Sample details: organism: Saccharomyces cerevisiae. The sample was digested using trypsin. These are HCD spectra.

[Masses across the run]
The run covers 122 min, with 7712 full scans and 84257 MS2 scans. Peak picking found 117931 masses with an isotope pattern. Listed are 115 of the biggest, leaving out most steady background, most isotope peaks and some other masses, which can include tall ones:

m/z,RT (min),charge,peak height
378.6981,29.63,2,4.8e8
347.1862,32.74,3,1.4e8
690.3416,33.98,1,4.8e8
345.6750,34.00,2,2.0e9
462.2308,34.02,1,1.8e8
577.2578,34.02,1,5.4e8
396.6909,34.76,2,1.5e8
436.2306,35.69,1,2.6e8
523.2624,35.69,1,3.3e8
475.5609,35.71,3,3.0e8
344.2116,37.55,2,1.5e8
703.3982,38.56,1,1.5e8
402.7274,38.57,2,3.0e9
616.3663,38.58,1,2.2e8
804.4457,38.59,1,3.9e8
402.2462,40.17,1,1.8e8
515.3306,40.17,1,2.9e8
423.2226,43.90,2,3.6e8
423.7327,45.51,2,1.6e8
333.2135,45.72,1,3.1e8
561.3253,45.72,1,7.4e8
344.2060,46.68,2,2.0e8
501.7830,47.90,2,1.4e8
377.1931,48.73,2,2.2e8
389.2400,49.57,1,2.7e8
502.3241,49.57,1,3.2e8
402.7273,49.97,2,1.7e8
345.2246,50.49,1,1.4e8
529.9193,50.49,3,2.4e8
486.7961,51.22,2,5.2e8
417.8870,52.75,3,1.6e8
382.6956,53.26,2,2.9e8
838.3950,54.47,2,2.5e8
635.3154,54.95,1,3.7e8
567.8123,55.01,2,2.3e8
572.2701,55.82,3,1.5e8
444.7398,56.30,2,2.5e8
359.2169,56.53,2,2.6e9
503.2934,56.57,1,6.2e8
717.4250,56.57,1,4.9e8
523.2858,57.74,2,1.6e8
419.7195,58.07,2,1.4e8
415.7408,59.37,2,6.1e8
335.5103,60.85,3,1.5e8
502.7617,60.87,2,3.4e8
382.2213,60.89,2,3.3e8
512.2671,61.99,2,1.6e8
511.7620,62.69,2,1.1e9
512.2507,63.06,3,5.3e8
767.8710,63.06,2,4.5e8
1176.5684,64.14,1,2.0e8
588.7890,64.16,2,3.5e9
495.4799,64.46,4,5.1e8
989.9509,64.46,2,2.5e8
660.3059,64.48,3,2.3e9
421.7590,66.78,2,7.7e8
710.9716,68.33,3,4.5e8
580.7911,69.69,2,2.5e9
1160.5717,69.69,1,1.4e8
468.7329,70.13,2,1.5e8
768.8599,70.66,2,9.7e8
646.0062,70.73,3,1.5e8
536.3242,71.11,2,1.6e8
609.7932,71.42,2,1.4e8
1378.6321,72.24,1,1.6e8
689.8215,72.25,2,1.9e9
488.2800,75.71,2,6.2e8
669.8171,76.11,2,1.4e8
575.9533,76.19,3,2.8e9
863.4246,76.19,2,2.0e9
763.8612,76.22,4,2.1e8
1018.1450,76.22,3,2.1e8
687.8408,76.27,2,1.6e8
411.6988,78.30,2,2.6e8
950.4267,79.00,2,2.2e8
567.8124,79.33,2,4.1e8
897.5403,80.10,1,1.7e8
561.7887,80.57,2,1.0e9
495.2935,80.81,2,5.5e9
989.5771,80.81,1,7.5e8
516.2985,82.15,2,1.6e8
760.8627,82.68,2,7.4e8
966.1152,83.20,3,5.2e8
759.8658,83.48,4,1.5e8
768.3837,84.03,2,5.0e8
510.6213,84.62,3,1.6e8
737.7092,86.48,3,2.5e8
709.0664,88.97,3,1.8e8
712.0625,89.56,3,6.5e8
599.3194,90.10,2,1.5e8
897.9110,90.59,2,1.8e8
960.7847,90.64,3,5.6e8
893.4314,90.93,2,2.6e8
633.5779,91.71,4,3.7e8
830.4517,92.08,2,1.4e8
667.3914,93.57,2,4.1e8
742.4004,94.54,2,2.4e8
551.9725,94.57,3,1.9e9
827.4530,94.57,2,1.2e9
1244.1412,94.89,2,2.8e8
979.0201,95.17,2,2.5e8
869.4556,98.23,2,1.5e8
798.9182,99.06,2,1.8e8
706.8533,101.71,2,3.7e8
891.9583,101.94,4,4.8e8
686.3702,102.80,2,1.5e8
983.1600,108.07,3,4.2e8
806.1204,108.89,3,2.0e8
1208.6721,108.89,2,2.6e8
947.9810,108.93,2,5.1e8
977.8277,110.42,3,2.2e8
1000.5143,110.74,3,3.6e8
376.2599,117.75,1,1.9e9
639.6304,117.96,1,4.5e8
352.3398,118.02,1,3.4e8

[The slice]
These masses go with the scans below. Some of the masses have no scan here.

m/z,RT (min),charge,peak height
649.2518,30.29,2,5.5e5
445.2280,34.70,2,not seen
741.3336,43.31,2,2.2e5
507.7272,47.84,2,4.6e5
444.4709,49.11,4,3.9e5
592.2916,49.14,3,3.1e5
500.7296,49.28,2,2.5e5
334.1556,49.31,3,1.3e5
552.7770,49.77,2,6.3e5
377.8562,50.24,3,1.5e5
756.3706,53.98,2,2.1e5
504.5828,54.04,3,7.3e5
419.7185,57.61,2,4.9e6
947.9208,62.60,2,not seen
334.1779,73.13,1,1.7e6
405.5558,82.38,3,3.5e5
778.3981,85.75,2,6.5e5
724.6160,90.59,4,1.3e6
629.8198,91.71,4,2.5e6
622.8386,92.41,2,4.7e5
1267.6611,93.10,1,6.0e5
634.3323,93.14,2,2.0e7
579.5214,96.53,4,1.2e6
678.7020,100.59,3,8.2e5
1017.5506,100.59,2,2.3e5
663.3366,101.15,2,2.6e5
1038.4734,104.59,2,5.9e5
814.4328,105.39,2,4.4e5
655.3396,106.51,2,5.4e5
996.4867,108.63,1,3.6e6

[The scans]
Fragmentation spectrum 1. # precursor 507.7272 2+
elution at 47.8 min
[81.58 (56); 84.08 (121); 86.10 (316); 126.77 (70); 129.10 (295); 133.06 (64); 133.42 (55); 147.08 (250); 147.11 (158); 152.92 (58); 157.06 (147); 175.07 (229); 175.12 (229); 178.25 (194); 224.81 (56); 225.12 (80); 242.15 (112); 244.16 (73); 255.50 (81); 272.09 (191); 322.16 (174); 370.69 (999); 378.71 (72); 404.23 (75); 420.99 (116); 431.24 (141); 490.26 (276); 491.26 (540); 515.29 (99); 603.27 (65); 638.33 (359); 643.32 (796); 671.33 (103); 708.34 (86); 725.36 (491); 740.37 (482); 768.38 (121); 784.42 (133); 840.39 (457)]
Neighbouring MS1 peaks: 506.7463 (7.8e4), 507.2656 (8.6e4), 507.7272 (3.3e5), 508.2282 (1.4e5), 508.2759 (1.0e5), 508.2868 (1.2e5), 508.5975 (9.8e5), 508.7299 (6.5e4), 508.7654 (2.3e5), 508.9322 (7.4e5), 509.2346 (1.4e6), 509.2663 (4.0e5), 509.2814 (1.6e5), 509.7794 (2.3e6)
Peptide call: SSDSFSTQR
Est. probability: 0.99
Other possibilities: none
Fragment assignments: 147.08: a2, 157.06: b2-18, 175.07: b2, 175.12: y1, 272.09: b3-18, 404.23: y3, 491.26: y4, 638.33: y5, 708.34: y6-17, 725.36: y6, 840.39: y7

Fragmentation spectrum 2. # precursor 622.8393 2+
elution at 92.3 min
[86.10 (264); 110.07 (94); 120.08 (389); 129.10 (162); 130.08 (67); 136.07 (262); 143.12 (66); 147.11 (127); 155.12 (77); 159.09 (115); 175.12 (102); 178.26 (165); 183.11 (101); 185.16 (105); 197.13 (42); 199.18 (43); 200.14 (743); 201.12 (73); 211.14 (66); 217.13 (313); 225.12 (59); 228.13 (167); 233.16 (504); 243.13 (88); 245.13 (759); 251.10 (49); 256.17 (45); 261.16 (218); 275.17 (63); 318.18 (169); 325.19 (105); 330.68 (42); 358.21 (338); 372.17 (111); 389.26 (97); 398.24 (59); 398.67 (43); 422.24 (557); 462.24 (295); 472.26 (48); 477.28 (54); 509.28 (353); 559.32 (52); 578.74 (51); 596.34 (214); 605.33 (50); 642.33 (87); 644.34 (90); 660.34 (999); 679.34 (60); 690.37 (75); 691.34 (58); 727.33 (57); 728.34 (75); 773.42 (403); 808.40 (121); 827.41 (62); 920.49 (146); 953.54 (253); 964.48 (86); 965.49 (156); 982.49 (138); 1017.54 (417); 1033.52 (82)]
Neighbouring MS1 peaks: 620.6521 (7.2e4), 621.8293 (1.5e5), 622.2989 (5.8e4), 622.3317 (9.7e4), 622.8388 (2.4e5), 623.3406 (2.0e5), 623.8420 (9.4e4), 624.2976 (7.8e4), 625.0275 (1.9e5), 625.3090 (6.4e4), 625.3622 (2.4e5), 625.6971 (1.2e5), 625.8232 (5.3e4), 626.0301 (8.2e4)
Peptide call: NLPFLPTPM[Oxidation]AK
Est. probability: 0.99
Other possibilities: none
Fragment assignments: 86.10: immonium L/I, 120.08: immonium F, 129.10: y1-18, 130.08: y1-17, 147.11: y1, 200.14: a2, 201.12: y2-17, 211.14: int(LP), 217.13: int(PF-28), 228.13: b2, 233.16: int(FL-28), 245.13: int(PF), 261.16: int(FL), 325.19: b3, 330.68: y6(2+), 358.21: int(LPF), 398.24: y4-64, 462.24: y4, 472.26: b4, 477.28: y9-64(2+), 509.28: y9(2+), 596.34: y6-64, 642.33: y6-18, 660.34: y6, 773.42: y7, 920.49: y8, 953.54: y9-64, 1017.54: y9

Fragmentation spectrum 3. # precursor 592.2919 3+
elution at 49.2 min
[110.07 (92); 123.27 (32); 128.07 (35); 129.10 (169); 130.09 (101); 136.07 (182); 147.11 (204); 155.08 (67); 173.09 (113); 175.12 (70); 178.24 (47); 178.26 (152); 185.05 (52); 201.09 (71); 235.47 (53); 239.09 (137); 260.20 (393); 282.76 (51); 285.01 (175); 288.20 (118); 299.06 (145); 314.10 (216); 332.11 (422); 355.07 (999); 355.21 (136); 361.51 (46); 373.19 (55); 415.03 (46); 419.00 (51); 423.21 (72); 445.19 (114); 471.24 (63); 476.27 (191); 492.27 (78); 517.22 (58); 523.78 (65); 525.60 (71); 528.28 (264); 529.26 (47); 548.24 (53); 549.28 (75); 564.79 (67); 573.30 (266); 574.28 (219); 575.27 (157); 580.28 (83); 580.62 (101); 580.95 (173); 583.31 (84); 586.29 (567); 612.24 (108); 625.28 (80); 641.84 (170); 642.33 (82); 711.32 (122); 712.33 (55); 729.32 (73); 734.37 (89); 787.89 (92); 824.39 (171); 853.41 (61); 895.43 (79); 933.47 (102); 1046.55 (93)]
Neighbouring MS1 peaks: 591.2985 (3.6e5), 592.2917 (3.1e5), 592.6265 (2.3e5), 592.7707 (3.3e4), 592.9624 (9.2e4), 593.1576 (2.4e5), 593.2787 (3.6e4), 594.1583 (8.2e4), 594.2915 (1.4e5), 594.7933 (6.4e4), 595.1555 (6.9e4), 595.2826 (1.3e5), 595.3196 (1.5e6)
Peptide call: EAYEHVLAQNQHHAK
Est. probability: 0.99
Other possibilities: none
Fragment assignments: 110.07: immonium H, 129.10: y1-18, 130.09: y1-17, 136.07: immonium Y, 147.11: y1, 173.09: a2, 201.09: b2, 355.21: y3, 423.21: y7-17(2+), 471.24: y12(3+), 492.27: y4, 523.78: y9(2+), 525.60: y13(3+), 564.79: y10-17(2+), 586.29: p-18(3+), 612.24: b5-18, 641.84: y11(2+), 711.32: b6-18, 729.32: b6, 734.37: y6, 787.89: y13(2+), 824.39: b7-18, 895.43: b8-18, 933.47: y8, 1046.55: y9

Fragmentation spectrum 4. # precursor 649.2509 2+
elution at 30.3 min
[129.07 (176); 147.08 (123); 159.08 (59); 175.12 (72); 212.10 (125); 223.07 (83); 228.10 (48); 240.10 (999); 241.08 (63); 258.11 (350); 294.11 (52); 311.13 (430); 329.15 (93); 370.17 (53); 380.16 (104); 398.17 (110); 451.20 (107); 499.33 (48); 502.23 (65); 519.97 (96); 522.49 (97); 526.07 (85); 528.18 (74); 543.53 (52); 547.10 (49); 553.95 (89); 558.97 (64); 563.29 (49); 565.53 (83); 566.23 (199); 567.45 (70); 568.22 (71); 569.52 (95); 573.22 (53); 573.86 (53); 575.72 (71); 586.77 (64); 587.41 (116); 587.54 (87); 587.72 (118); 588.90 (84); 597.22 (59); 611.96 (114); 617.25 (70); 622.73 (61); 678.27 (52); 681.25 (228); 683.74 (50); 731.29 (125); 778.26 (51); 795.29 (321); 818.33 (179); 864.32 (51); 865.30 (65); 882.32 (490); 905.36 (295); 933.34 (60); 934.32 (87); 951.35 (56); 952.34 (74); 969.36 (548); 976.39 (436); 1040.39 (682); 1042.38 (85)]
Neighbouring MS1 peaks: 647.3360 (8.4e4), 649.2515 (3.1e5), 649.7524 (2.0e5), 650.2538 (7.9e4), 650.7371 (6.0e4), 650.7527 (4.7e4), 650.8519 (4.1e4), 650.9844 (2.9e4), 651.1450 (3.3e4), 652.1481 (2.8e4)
Peptide call: EQASSNDDM[Oxidation]ER
Est. probability: 0.99
Other possibilities: none
Fragment assignments: 159.08: int(AS), 175.12: y1, 240.10: b2-18, 241.08: b2-17, 258.11: b2, 311.13: b3-18, 329.15: b3, 398.17: b4-18, 451.20: y3, 502.23: y4-64, 566.23: y4, 575.72: y10-18(2+), 617.25: b6, 681.25: y5, 731.29: y6-64, 778.26: y6-17, 795.29: y6, 818.33: y7-64, 865.30: y7-17, 882.32: y7, 905.36: y8-64, 951.35: y8-18, 969.36: y8, 976.39: y9-64, 1040.39: y9

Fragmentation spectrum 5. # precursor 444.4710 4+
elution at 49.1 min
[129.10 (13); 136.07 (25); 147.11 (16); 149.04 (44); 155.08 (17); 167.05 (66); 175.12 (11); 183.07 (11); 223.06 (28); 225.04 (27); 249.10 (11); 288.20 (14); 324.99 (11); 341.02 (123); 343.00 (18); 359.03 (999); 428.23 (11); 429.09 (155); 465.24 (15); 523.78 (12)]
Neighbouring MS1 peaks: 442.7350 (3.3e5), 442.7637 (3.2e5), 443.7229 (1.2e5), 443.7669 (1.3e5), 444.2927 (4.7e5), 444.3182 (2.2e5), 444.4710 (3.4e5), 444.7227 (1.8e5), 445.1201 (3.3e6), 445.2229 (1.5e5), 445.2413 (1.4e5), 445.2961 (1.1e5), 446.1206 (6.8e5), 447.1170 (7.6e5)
Peptide call: EAYEHVLAQNQHHAK
Est. probability: 0.60
Other possibilities: none
Fragment assignments: 129.10: y1-18, 136.07: immonium Y, 147.11: y1, 183.07: b2-18, 428.23: y11(3+), 523.78: y9(2+)

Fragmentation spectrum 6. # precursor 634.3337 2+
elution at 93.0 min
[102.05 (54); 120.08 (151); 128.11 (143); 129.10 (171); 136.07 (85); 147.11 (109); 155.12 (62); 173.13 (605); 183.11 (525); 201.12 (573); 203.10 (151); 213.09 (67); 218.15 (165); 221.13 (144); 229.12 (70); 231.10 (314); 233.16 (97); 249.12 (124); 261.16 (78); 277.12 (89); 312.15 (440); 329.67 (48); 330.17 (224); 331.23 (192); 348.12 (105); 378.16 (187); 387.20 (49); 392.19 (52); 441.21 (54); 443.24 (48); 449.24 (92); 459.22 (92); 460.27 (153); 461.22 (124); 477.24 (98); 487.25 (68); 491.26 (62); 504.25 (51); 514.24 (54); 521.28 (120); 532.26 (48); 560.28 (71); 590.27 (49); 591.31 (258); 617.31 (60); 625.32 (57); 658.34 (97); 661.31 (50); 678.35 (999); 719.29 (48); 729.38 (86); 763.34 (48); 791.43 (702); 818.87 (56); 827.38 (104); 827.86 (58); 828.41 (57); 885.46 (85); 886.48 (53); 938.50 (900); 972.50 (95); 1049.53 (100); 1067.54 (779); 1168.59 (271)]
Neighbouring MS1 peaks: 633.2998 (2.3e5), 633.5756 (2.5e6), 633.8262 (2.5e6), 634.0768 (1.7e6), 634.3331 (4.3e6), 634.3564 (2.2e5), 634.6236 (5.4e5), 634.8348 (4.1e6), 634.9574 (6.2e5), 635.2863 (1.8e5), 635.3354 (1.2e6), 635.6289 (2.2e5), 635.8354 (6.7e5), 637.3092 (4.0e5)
Peptide call: VTEFLSMELAK
Est. probability: 0.99
Other possibilities: none
Fragment assignments: 102.05: immonium E, 120.08: immonium F, 129.10: y1-18, 147.11: y1, 173.13: a2, 183.11: b2-18, 201.12: b2, 203.10: int(TE-28), 213.09: int(TE-18), 218.15: y2, 231.10: int(TE), 233.16: int(FL-28), 249.12: int(EF-28), 261.16: int(FL), 277.12: int(EF), 312.15: b3-18, 330.17: b3, 331.23: y3, 348.12: int(SME), 378.16: int(TEF), 449.24: a4, 459.22: b4-18, 460.27: y4, 477.24: b4, 591.31: y5, 625.32: p-18(2+), 661.31: y6-17, 678.35: y6, 791.43: y7, 938.50: y8, 1049.53: y9-18, 1067.54: y9, 1168.59: y10
Looks chimeric with: LKDNHATYQLDLFSGVAHGFAAR (4+), giving 521.28: y5, 658.34: y6, 729.38: y7, 972.50: y10

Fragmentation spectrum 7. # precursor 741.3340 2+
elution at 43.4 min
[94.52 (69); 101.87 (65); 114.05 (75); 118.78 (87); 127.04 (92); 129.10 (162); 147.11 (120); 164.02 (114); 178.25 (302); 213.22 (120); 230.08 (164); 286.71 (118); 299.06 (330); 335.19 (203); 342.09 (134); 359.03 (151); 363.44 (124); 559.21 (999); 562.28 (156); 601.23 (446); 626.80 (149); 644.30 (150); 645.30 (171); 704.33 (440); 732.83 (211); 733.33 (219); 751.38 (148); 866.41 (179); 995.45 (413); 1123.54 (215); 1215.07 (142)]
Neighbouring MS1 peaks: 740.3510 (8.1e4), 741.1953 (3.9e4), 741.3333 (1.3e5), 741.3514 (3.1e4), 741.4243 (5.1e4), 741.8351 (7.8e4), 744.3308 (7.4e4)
Peptide call: DNEKEDTSEVSTK
Est. probability: 0.99
Other possibilities: none
Fragment assignments: 129.10: y1-18, 147.11: y1, 230.08: b2, 335.19: y3, 342.09: b3-17, 562.28: y10(2+), 626.80: y11(2+), 732.83: p-17(2+), 751.38: y7, 866.41: y8, 995.45: y9, 1123.54: y10

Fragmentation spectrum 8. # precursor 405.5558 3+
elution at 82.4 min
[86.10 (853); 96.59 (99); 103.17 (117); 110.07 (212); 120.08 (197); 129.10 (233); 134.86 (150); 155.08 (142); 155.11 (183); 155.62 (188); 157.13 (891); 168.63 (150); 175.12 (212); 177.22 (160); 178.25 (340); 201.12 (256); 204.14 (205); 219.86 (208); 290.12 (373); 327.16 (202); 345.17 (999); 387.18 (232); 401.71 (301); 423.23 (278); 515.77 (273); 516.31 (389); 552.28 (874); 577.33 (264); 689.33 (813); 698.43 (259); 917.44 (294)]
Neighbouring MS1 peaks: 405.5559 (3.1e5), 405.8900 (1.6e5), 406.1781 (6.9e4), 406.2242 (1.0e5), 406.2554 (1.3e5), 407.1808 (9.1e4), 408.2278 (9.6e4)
Peptide call: ALLDIHETFR
Est. probability: 0.99
Other possibilities: none
Fragment assignments: 86.10: immonium L/I, 110.07: immonium H, 120.08: immonium F, 157.13: a2, 175.12: y1, 345.17: y5(2+), 401.71: y6(2+), 423.23: y3, 515.77: y8(2+), 552.28: y4, 689.33: y5, 917.44: y7

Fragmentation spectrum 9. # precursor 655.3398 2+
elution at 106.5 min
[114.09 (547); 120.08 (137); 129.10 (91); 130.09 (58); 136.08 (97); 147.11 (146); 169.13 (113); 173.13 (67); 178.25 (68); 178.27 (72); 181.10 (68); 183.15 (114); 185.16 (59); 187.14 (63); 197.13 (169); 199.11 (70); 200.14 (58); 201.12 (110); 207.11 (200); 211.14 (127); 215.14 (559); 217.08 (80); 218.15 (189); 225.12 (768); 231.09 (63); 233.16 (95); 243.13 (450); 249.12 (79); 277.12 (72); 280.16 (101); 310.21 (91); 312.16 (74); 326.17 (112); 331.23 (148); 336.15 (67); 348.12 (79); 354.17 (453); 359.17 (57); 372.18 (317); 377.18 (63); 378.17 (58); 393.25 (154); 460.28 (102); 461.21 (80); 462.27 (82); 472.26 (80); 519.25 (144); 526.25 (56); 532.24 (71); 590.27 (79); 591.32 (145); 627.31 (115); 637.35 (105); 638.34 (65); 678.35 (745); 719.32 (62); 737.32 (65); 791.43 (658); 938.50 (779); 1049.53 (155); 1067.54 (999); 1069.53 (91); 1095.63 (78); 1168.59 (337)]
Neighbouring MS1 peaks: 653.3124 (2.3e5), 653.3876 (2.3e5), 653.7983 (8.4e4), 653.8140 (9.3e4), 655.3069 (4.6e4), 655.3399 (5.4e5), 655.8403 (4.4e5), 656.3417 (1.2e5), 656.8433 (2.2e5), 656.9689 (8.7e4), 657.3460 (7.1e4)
Relative to scan 6, the neutral mass is about 42.01 Da heavier. Recurring here: that scan's y3, y4, y5, y6, y7, y8, y9 and y10. Shifted by that mass: that scan's b2 to 243.13, b3 to 372.18, b4 to 519.25.
Peptide call: [Acetyl]-VTEFLSMELAK
Est. probability: 0.85
Other possibilities: none
Fragment assignments: 114.09: a1, 120.08: immonium F, 129.10: y1-18, 130.09: y1-17, 147.11: y1, 200.14: y2-18, 201.12: y2-17, 215.14: a2, 218.15: y2, 225.12: b2-18, 243.13: b2, 249.12: int(EF-28), 277.12: int(EF), 331.23: y3, 348.12: int(SME), 354.17: b3-18, 372.18: b3, 378.17: int(TEF), 460.28: y4, 461.21: int(LSME), 519.25: b4, 591.32: y5, 678.35: y6, 791.43: y7, 938.50: y8, 1049.53: y9-18, 1067.54: y9, 1168.59: y10

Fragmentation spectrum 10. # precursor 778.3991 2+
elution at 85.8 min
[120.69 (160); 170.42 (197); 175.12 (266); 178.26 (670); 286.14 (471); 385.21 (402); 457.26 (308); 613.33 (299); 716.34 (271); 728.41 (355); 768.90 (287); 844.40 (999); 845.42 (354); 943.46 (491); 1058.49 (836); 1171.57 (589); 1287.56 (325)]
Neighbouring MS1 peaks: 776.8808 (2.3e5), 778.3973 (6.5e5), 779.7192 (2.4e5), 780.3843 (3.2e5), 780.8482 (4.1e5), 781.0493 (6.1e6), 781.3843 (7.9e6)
Peptide call: GDLVLDVGC[+71.0371]GVGGPAR
Est. probability: 0.90
Other possibilities: none
Fragment assignments: 175.12: y1, 286.14: b3, 385.21: b4, 613.33: b6, 844.40: y9, 943.46: b9, 1058.49: y11, 1171.57: y12

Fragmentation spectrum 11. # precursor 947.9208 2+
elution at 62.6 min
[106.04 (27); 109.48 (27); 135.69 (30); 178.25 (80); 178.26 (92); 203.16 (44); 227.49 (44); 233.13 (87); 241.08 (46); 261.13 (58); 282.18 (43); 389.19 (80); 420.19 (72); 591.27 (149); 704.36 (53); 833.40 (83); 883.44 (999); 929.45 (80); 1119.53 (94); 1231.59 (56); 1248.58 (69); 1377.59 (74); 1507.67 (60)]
Peptide call: M[Oxidation]LQEEESAQEISGDANK
Est. probability: 0.99
Other possibilities: none
Fragment assignments: 233.13: a2, 261.13: b2, 389.19: b3, 591.27: y6, 704.36: y7, 833.40: y8, 1119.53: y11, 1248.58: y12

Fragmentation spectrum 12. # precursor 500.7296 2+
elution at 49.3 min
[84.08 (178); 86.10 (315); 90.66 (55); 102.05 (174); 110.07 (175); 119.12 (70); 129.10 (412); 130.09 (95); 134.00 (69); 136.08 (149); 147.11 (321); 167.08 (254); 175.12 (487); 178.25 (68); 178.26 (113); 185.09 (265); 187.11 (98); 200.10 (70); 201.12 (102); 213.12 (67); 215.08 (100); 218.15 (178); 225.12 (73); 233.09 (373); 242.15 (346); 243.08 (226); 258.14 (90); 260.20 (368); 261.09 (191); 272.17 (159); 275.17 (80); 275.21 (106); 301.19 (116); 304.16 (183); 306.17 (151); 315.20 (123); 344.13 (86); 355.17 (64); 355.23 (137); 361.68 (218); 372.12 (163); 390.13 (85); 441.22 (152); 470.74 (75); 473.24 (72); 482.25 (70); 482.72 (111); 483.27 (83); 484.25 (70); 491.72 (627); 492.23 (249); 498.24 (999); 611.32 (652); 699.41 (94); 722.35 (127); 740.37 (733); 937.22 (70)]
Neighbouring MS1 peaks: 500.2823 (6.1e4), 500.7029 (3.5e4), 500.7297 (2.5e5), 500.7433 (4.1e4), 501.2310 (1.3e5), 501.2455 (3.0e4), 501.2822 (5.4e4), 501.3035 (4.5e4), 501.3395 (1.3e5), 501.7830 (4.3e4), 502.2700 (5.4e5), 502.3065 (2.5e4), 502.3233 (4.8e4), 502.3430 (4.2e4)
Peptide call: EMELGHER
Est. probability: 0.99
Other possibilities: none
Fragment assignments: 86.10: immonium L/I, 102.05: a1, 110.07: immonium H, 175.12: y1, 233.09: a2, 243.08: b2-18, 261.09: b2, 304.16: y2, 306.17: y5(2+), 361.68: y6-18(2+), 372.12: b3-18, 390.13: b3, 441.22: y3, 491.72: p-18(2+), 498.24: y4, 611.32: y5, 722.35: y6-18, 740.37: y6

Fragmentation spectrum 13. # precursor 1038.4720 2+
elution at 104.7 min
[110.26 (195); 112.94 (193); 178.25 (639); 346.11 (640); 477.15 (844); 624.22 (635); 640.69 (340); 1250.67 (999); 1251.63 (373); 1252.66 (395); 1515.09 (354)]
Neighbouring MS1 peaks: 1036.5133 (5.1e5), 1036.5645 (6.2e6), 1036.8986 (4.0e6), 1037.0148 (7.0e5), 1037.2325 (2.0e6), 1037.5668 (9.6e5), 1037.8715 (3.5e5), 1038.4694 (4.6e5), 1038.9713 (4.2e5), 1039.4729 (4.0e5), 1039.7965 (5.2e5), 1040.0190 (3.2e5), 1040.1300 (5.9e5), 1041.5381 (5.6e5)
Peptide call: [Acetyl]-MDGMFAMPGAAAGAASPQQPK
Est. probability: 0.60
Other possibilities: none
Fragment assignments: 346.11: b3, 477.15: b4, 624.22: b5, 1250.67: y14

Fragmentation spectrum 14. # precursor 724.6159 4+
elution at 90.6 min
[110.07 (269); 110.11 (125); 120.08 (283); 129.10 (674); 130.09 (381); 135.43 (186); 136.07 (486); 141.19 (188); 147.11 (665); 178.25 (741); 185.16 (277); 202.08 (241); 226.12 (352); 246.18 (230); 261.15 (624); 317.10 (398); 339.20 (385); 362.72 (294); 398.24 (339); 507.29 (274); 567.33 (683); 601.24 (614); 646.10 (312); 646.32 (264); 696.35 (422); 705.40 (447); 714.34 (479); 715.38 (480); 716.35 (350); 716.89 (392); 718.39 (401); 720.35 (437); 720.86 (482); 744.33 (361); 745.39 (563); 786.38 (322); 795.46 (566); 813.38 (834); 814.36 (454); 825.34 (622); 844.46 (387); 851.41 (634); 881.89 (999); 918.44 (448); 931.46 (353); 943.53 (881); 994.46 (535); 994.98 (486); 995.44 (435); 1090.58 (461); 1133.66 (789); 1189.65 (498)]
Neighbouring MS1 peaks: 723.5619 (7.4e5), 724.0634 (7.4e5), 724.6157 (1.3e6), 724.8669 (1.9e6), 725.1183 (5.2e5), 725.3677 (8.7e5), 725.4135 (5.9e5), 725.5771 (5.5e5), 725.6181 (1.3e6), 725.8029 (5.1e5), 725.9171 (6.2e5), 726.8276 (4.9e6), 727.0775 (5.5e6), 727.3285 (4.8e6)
Peptide call: SNDFHIAGESYAGHYIPQIAHEIVVK
Est. probability: 0.90
Other possibilities: none
Fragment assignments: 110.07: immonium H, 120.08: immonium F, 129.10: y1-18, 130.09: y1-17, 136.07: immonium Y, 147.11: y1, 202.08: b2, 246.18: y2, 317.10: b3, 362.72: y6(2+), 398.24: y7(2+), 567.33: y10(2+), 601.24: b5, 705.40: y12(2+), 720.35: p-17(4+), 795.46: y7, 813.38: b22(3+), 825.34: b15(2+), 881.89: b16(2+), 994.46: b18(2+), 1133.66: y10

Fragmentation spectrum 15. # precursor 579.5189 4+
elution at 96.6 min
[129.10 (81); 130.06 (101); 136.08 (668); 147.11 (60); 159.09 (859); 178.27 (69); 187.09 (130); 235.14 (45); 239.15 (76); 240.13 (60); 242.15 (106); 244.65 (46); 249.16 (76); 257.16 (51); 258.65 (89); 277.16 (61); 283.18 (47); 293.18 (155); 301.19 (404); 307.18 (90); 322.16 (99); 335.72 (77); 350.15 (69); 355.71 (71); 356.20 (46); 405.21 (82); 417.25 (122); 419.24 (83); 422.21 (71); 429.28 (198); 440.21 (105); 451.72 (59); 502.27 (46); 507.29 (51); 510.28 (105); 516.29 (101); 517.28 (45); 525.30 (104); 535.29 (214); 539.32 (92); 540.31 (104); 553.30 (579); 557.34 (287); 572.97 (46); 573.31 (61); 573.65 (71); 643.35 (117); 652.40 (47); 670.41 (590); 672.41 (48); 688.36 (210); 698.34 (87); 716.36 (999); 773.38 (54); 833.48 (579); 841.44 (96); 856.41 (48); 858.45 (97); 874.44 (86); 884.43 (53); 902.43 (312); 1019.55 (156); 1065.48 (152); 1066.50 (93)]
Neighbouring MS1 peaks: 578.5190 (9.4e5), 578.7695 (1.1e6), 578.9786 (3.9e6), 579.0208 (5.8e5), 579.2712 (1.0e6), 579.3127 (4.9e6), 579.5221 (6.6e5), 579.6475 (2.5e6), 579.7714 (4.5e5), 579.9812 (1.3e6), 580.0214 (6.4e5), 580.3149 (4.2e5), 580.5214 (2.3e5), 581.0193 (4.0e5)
Peptide call: not identified

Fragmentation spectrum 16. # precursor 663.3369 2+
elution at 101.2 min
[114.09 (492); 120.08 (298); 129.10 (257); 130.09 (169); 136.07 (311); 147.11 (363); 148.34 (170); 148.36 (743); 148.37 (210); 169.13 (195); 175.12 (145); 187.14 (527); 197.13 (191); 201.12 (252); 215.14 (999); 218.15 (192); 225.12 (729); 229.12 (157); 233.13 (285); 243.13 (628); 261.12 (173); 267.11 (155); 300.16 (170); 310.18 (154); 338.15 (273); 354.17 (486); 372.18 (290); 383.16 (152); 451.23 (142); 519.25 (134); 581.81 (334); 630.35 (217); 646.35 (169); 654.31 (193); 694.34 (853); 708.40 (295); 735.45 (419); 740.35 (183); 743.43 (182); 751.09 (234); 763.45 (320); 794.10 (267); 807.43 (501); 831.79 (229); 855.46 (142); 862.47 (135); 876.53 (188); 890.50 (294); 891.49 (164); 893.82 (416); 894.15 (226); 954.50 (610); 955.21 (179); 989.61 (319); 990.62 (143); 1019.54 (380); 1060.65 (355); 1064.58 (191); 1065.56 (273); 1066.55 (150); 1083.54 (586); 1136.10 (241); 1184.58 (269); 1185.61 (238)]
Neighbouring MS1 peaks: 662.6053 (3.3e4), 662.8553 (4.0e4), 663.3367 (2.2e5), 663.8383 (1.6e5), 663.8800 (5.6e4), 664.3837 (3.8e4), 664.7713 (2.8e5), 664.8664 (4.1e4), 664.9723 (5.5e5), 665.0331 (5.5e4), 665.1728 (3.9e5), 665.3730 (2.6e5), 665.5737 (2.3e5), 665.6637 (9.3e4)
Compared with scan 9, this peptide measures about 15.99 Da heavier. The peaks in common include scan 9's b2, b3, b4, y1 and y2. Moved by the same mass: that scan's y6 to 694.34, y7 to 807.43, y8 to 954.50, y9 to 1083.54, y10 to 1184.58.
Peptide call: [Acetyl]-VTEFLSM[Oxidation]ELAK
Est. probability: 0.85
Other possibilities: none
Fragment assignments: 114.09: a1, 120.08: immonium F, 129.10: y1-18, 130.09: y1-17, 147.11: y1, 201.12: y2-17, 215.14: a2, 218.15: y2, 225.12: b2-18, 243.13: b2, 354.17: b3-18, 372.18: b3, 519.25: b4, 694.34: y6, 743.43: y7-64, 807.43: y7, 890.50: y8-64, 954.50: y8, 1019.54: y9-64, 1083.54: y9, 1184.58: y10

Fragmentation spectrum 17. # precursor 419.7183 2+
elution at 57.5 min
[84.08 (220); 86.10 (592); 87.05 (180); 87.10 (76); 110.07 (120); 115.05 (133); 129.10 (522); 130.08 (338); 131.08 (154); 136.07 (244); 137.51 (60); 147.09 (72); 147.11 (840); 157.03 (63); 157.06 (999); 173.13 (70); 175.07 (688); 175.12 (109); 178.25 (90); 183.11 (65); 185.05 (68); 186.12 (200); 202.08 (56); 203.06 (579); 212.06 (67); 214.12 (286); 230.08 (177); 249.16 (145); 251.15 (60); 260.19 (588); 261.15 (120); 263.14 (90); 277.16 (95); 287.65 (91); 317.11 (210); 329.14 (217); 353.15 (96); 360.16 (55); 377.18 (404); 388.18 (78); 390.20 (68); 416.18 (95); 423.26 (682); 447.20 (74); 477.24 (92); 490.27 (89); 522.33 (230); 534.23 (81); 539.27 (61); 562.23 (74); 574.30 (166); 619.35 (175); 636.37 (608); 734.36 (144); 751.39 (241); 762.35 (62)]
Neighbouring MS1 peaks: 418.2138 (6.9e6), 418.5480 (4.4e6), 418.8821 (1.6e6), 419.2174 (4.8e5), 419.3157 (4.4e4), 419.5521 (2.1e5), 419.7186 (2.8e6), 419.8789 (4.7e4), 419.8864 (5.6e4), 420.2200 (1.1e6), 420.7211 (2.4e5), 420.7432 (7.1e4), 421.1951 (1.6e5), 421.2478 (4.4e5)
Peptide call: SDNVYLK
Est. probability: 0.99
Other possibilities: none
Fragment assignments: 84.08: immonium K-17, 86.10: immonium L/I, 87.05: immonium N, 87.10: immonium L/I isotope, 129.10: y1-18, 130.08: y1-17, 136.07: immonium Y, 147.11: y1, 175.07: a2, 185.05: b2-18, 186.12: int(NV-28), 202.08: int(DN-28), 203.06: b2, 214.12: int(NV), 230.08: int(DN), 260.19: y2, 263.14: int(VY), 317.11: b3, 329.14: int(DNV), 377.18: int(NVY), 416.18: b4, 423.26: y3, 522.33: y4, 619.35: y5-17, 636.37: y5, 734.36: y6-17, 751.39: y6

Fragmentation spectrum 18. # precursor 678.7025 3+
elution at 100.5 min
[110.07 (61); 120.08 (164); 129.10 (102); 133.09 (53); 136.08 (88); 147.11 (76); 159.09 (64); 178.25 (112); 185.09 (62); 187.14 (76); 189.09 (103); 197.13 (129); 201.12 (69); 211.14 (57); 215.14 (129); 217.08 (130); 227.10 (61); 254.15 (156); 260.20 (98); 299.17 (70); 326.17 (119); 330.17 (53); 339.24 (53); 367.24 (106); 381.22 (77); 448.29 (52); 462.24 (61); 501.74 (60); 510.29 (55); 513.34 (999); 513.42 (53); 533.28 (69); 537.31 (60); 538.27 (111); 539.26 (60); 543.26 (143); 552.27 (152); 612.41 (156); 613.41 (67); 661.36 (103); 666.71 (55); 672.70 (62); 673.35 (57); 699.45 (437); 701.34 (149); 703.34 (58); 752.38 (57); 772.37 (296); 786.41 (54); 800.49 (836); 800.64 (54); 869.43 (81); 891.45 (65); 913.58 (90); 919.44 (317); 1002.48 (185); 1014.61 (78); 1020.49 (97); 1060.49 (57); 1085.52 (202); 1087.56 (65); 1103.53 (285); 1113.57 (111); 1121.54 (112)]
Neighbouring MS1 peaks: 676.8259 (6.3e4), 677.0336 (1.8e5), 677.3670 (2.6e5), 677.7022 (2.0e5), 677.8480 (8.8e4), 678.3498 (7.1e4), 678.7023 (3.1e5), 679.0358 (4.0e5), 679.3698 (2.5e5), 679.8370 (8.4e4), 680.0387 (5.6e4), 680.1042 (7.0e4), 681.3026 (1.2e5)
Peptide call: SEIAHYAFTTLTSVPGVLK
Est. probability: 0.99
Other possibilities: none
Fragment assignments: 110.07: immonium H, 120.08: immonium F, 129.10: y1-18, 136.08: immonium Y, 147.11: y1, 187.14: int(TL-28), 189.09: a2, 197.13: int(VP), 215.14: int(TL), 217.08: b2, 254.15: int(VPG), 260.20: y2, 330.17: b3, 367.24: int(PGVL), 448.29: y9-18(2+), 501.74: b9-18(2+), 513.34: y5, 538.27: b5, 552.27: b10-18(2+), 612.41: y6, 672.70: p-18(3+), 699.45: y7, 701.34: b6, 752.38: b14-18(2+), 772.37: b7, 800.49: y8, 913.58: y9, 919.44: b8, 1002.48: b9-18, 1014.61: y10, 1020.49: b9, 1103.53: b10-18, 1121.54: b10

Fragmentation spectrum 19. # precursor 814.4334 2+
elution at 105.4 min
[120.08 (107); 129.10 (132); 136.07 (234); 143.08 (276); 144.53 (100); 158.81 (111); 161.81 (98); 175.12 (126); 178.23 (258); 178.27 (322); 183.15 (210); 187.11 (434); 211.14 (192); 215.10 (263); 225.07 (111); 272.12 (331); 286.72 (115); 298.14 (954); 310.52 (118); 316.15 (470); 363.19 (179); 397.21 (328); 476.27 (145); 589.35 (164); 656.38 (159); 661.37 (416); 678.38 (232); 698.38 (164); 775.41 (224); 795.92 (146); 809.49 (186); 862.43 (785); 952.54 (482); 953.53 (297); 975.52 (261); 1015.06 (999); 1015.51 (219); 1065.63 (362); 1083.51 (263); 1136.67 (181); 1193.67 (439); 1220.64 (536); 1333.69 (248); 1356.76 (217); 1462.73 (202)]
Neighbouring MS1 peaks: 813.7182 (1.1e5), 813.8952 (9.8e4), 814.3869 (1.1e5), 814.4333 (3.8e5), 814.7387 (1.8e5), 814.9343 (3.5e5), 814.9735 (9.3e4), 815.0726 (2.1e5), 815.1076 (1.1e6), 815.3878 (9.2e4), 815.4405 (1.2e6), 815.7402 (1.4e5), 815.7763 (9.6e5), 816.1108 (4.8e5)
Peptide call: AAEYGAISYLLLTDK
Est. probability: 0.99
Other possibilities: none
Fragment assignments: 129.10: y1-18, 136.07: immonium Y, 143.08: b2, 272.12: b3, 363.19: y3, 476.27: y4, 589.35: y5, 952.54: y8, 1065.63: y9, 1136.67: y10, 1193.67: y11, 1356.76: y12

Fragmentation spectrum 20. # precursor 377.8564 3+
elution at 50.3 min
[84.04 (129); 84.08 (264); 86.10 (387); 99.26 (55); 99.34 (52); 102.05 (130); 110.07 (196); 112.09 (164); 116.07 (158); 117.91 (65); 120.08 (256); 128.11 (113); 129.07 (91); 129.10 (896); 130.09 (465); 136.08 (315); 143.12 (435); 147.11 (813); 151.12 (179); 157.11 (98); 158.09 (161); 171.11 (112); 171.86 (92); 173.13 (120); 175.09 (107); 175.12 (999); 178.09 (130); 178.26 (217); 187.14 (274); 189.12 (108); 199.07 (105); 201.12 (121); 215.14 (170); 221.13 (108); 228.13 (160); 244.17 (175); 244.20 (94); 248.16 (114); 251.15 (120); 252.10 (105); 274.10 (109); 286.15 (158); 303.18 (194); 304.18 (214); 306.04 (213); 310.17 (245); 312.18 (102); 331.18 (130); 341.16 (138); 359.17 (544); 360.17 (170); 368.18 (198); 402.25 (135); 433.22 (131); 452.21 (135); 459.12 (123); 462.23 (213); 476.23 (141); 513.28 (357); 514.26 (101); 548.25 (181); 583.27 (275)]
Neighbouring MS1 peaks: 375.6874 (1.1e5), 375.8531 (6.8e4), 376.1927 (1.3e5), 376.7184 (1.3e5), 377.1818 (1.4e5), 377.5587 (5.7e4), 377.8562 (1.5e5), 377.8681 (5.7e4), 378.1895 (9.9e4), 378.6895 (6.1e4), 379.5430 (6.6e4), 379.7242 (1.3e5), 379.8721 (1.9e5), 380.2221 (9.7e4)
Peptide call: none found

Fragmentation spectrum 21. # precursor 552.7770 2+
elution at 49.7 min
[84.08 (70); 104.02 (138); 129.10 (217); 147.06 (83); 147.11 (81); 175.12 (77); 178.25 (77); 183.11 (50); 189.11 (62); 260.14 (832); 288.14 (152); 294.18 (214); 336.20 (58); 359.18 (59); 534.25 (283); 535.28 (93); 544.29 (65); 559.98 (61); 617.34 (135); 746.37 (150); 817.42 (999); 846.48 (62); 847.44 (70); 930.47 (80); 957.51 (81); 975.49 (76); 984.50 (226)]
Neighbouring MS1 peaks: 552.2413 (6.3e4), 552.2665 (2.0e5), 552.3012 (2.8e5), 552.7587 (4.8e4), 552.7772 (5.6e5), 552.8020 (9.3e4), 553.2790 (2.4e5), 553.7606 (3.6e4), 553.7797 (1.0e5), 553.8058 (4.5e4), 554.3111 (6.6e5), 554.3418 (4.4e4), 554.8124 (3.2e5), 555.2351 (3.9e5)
Peptide call: C[+71.0371]IAENTQVR
Est. probability: 0.90
Other possibilities: none
Fragment assignments: 147.06: a1, 175.12: y1, 260.14: a2, 288.14: b2, 359.18: b3, 617.34: y5, 746.37: y6, 817.42: y7

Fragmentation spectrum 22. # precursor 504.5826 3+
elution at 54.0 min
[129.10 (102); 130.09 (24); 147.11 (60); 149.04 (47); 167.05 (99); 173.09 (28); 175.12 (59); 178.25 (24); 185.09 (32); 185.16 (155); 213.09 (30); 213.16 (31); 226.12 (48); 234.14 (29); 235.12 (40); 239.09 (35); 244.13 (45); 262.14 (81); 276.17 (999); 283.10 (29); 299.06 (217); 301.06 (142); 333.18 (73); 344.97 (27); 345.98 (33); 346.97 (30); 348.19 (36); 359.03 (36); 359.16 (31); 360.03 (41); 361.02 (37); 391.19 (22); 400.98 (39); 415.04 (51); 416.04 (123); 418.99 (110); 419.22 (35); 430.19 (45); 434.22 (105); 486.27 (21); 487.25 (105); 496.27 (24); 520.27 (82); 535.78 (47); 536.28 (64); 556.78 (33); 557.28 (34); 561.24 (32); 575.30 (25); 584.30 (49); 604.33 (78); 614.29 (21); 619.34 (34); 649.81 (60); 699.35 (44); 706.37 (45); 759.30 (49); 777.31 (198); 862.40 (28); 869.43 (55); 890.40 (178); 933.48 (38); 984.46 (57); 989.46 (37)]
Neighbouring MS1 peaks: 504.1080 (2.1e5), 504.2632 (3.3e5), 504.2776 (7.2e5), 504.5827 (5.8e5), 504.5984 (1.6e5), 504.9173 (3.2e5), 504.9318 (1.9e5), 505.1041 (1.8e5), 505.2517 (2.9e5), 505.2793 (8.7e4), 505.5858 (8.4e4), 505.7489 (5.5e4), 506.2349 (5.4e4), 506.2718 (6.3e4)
Peptide call: ETNPHSELVATADK
Est. probability: 0.99
Other possibilities: none
Fragment assignments: 129.10: y1-18, 130.09: y1-17, 147.11: y1, 213.09: b2-18, 244.13: y2-18, 262.14: y2, 333.18: y3, 359.16: int(ATAD), 434.22: y4, 487.25: y5-18, 535.78: y10(2+), 561.24: b5-18, 575.30: y11-18(2+), 584.30: y11(2+), 604.33: y6, 777.31: b7-18, 890.40: b8-18, 933.48: y9, 989.46: b9-18
Looks chimeric with: IVADKDYSVTANSK (3+), giving 213.16: b2, 234.14: y2, 348.19: y3, 419.22: y4, 520.27: y5, 619.34: y6, 706.37: y7, 869.43: y8, 984.46: y9

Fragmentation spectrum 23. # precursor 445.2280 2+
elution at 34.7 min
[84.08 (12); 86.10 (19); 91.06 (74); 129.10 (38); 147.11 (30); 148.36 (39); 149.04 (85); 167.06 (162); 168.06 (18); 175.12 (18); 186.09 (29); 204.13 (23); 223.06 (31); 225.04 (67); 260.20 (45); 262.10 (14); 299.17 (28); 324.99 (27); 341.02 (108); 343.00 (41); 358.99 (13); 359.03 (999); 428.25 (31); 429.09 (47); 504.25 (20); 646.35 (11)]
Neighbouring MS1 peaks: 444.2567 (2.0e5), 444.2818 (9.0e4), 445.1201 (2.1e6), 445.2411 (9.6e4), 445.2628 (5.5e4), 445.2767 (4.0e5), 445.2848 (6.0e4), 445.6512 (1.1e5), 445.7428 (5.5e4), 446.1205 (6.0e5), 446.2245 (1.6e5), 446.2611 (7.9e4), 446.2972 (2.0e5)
Peptide call: ASNLSQNR
Est. probability: 0.90
Other possibilities: none
Fragment assignments: 86.10: immonium L/I, 175.12: y1, 504.25: y4

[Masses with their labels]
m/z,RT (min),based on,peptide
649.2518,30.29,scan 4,EQASSNDDM[Oxidation]ER
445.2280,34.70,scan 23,ASNLSQNR
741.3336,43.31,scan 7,DNEKEDTSEVSTK
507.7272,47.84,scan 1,SSDSFSTQR
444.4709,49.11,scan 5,EAYEHVLAQNQHHAK (uncertain)
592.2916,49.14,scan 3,EAYEHVLAQNQHHAK
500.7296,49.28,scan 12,EMELGHER
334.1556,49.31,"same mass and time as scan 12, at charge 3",EMELGHER
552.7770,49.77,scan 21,C[+71.0371]IAENTQVR
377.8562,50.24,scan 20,unknown
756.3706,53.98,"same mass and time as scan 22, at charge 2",ETNPHSELVATADK
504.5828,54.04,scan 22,ETNPHSELVATADK
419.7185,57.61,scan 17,SDNVYLK
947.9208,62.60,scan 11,M[Oxidation]LQEEESAQEISGDANK
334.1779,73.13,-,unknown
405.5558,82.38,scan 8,ALLDIHETFR
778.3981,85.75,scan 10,GDLVLDVGC[+71.0371]GVGGPAR
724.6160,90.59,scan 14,SNDFHIAGESYAGHYIPQIAHEIVVK
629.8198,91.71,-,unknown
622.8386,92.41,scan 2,NLPFLPTPM[Oxidation]AK
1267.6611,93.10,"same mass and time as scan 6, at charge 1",VTEFLSMELAK
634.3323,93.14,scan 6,VTEFLSMELAK
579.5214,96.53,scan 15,unknown
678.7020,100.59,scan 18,SEIAHYAFTTLTSVPGVLK
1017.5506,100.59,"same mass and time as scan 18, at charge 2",SEIAHYAFTTLTSVPGVLK
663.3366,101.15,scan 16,[Acetyl]-VTEFLSM[Oxidation]ELAK
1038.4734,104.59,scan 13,[Acetyl]-MDGMFAMPGAAAGAASPQQPK (uncertain)
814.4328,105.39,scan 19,AAEYGAISYLLLTDK
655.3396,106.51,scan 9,[Acetyl]-VTEFLSMELAK
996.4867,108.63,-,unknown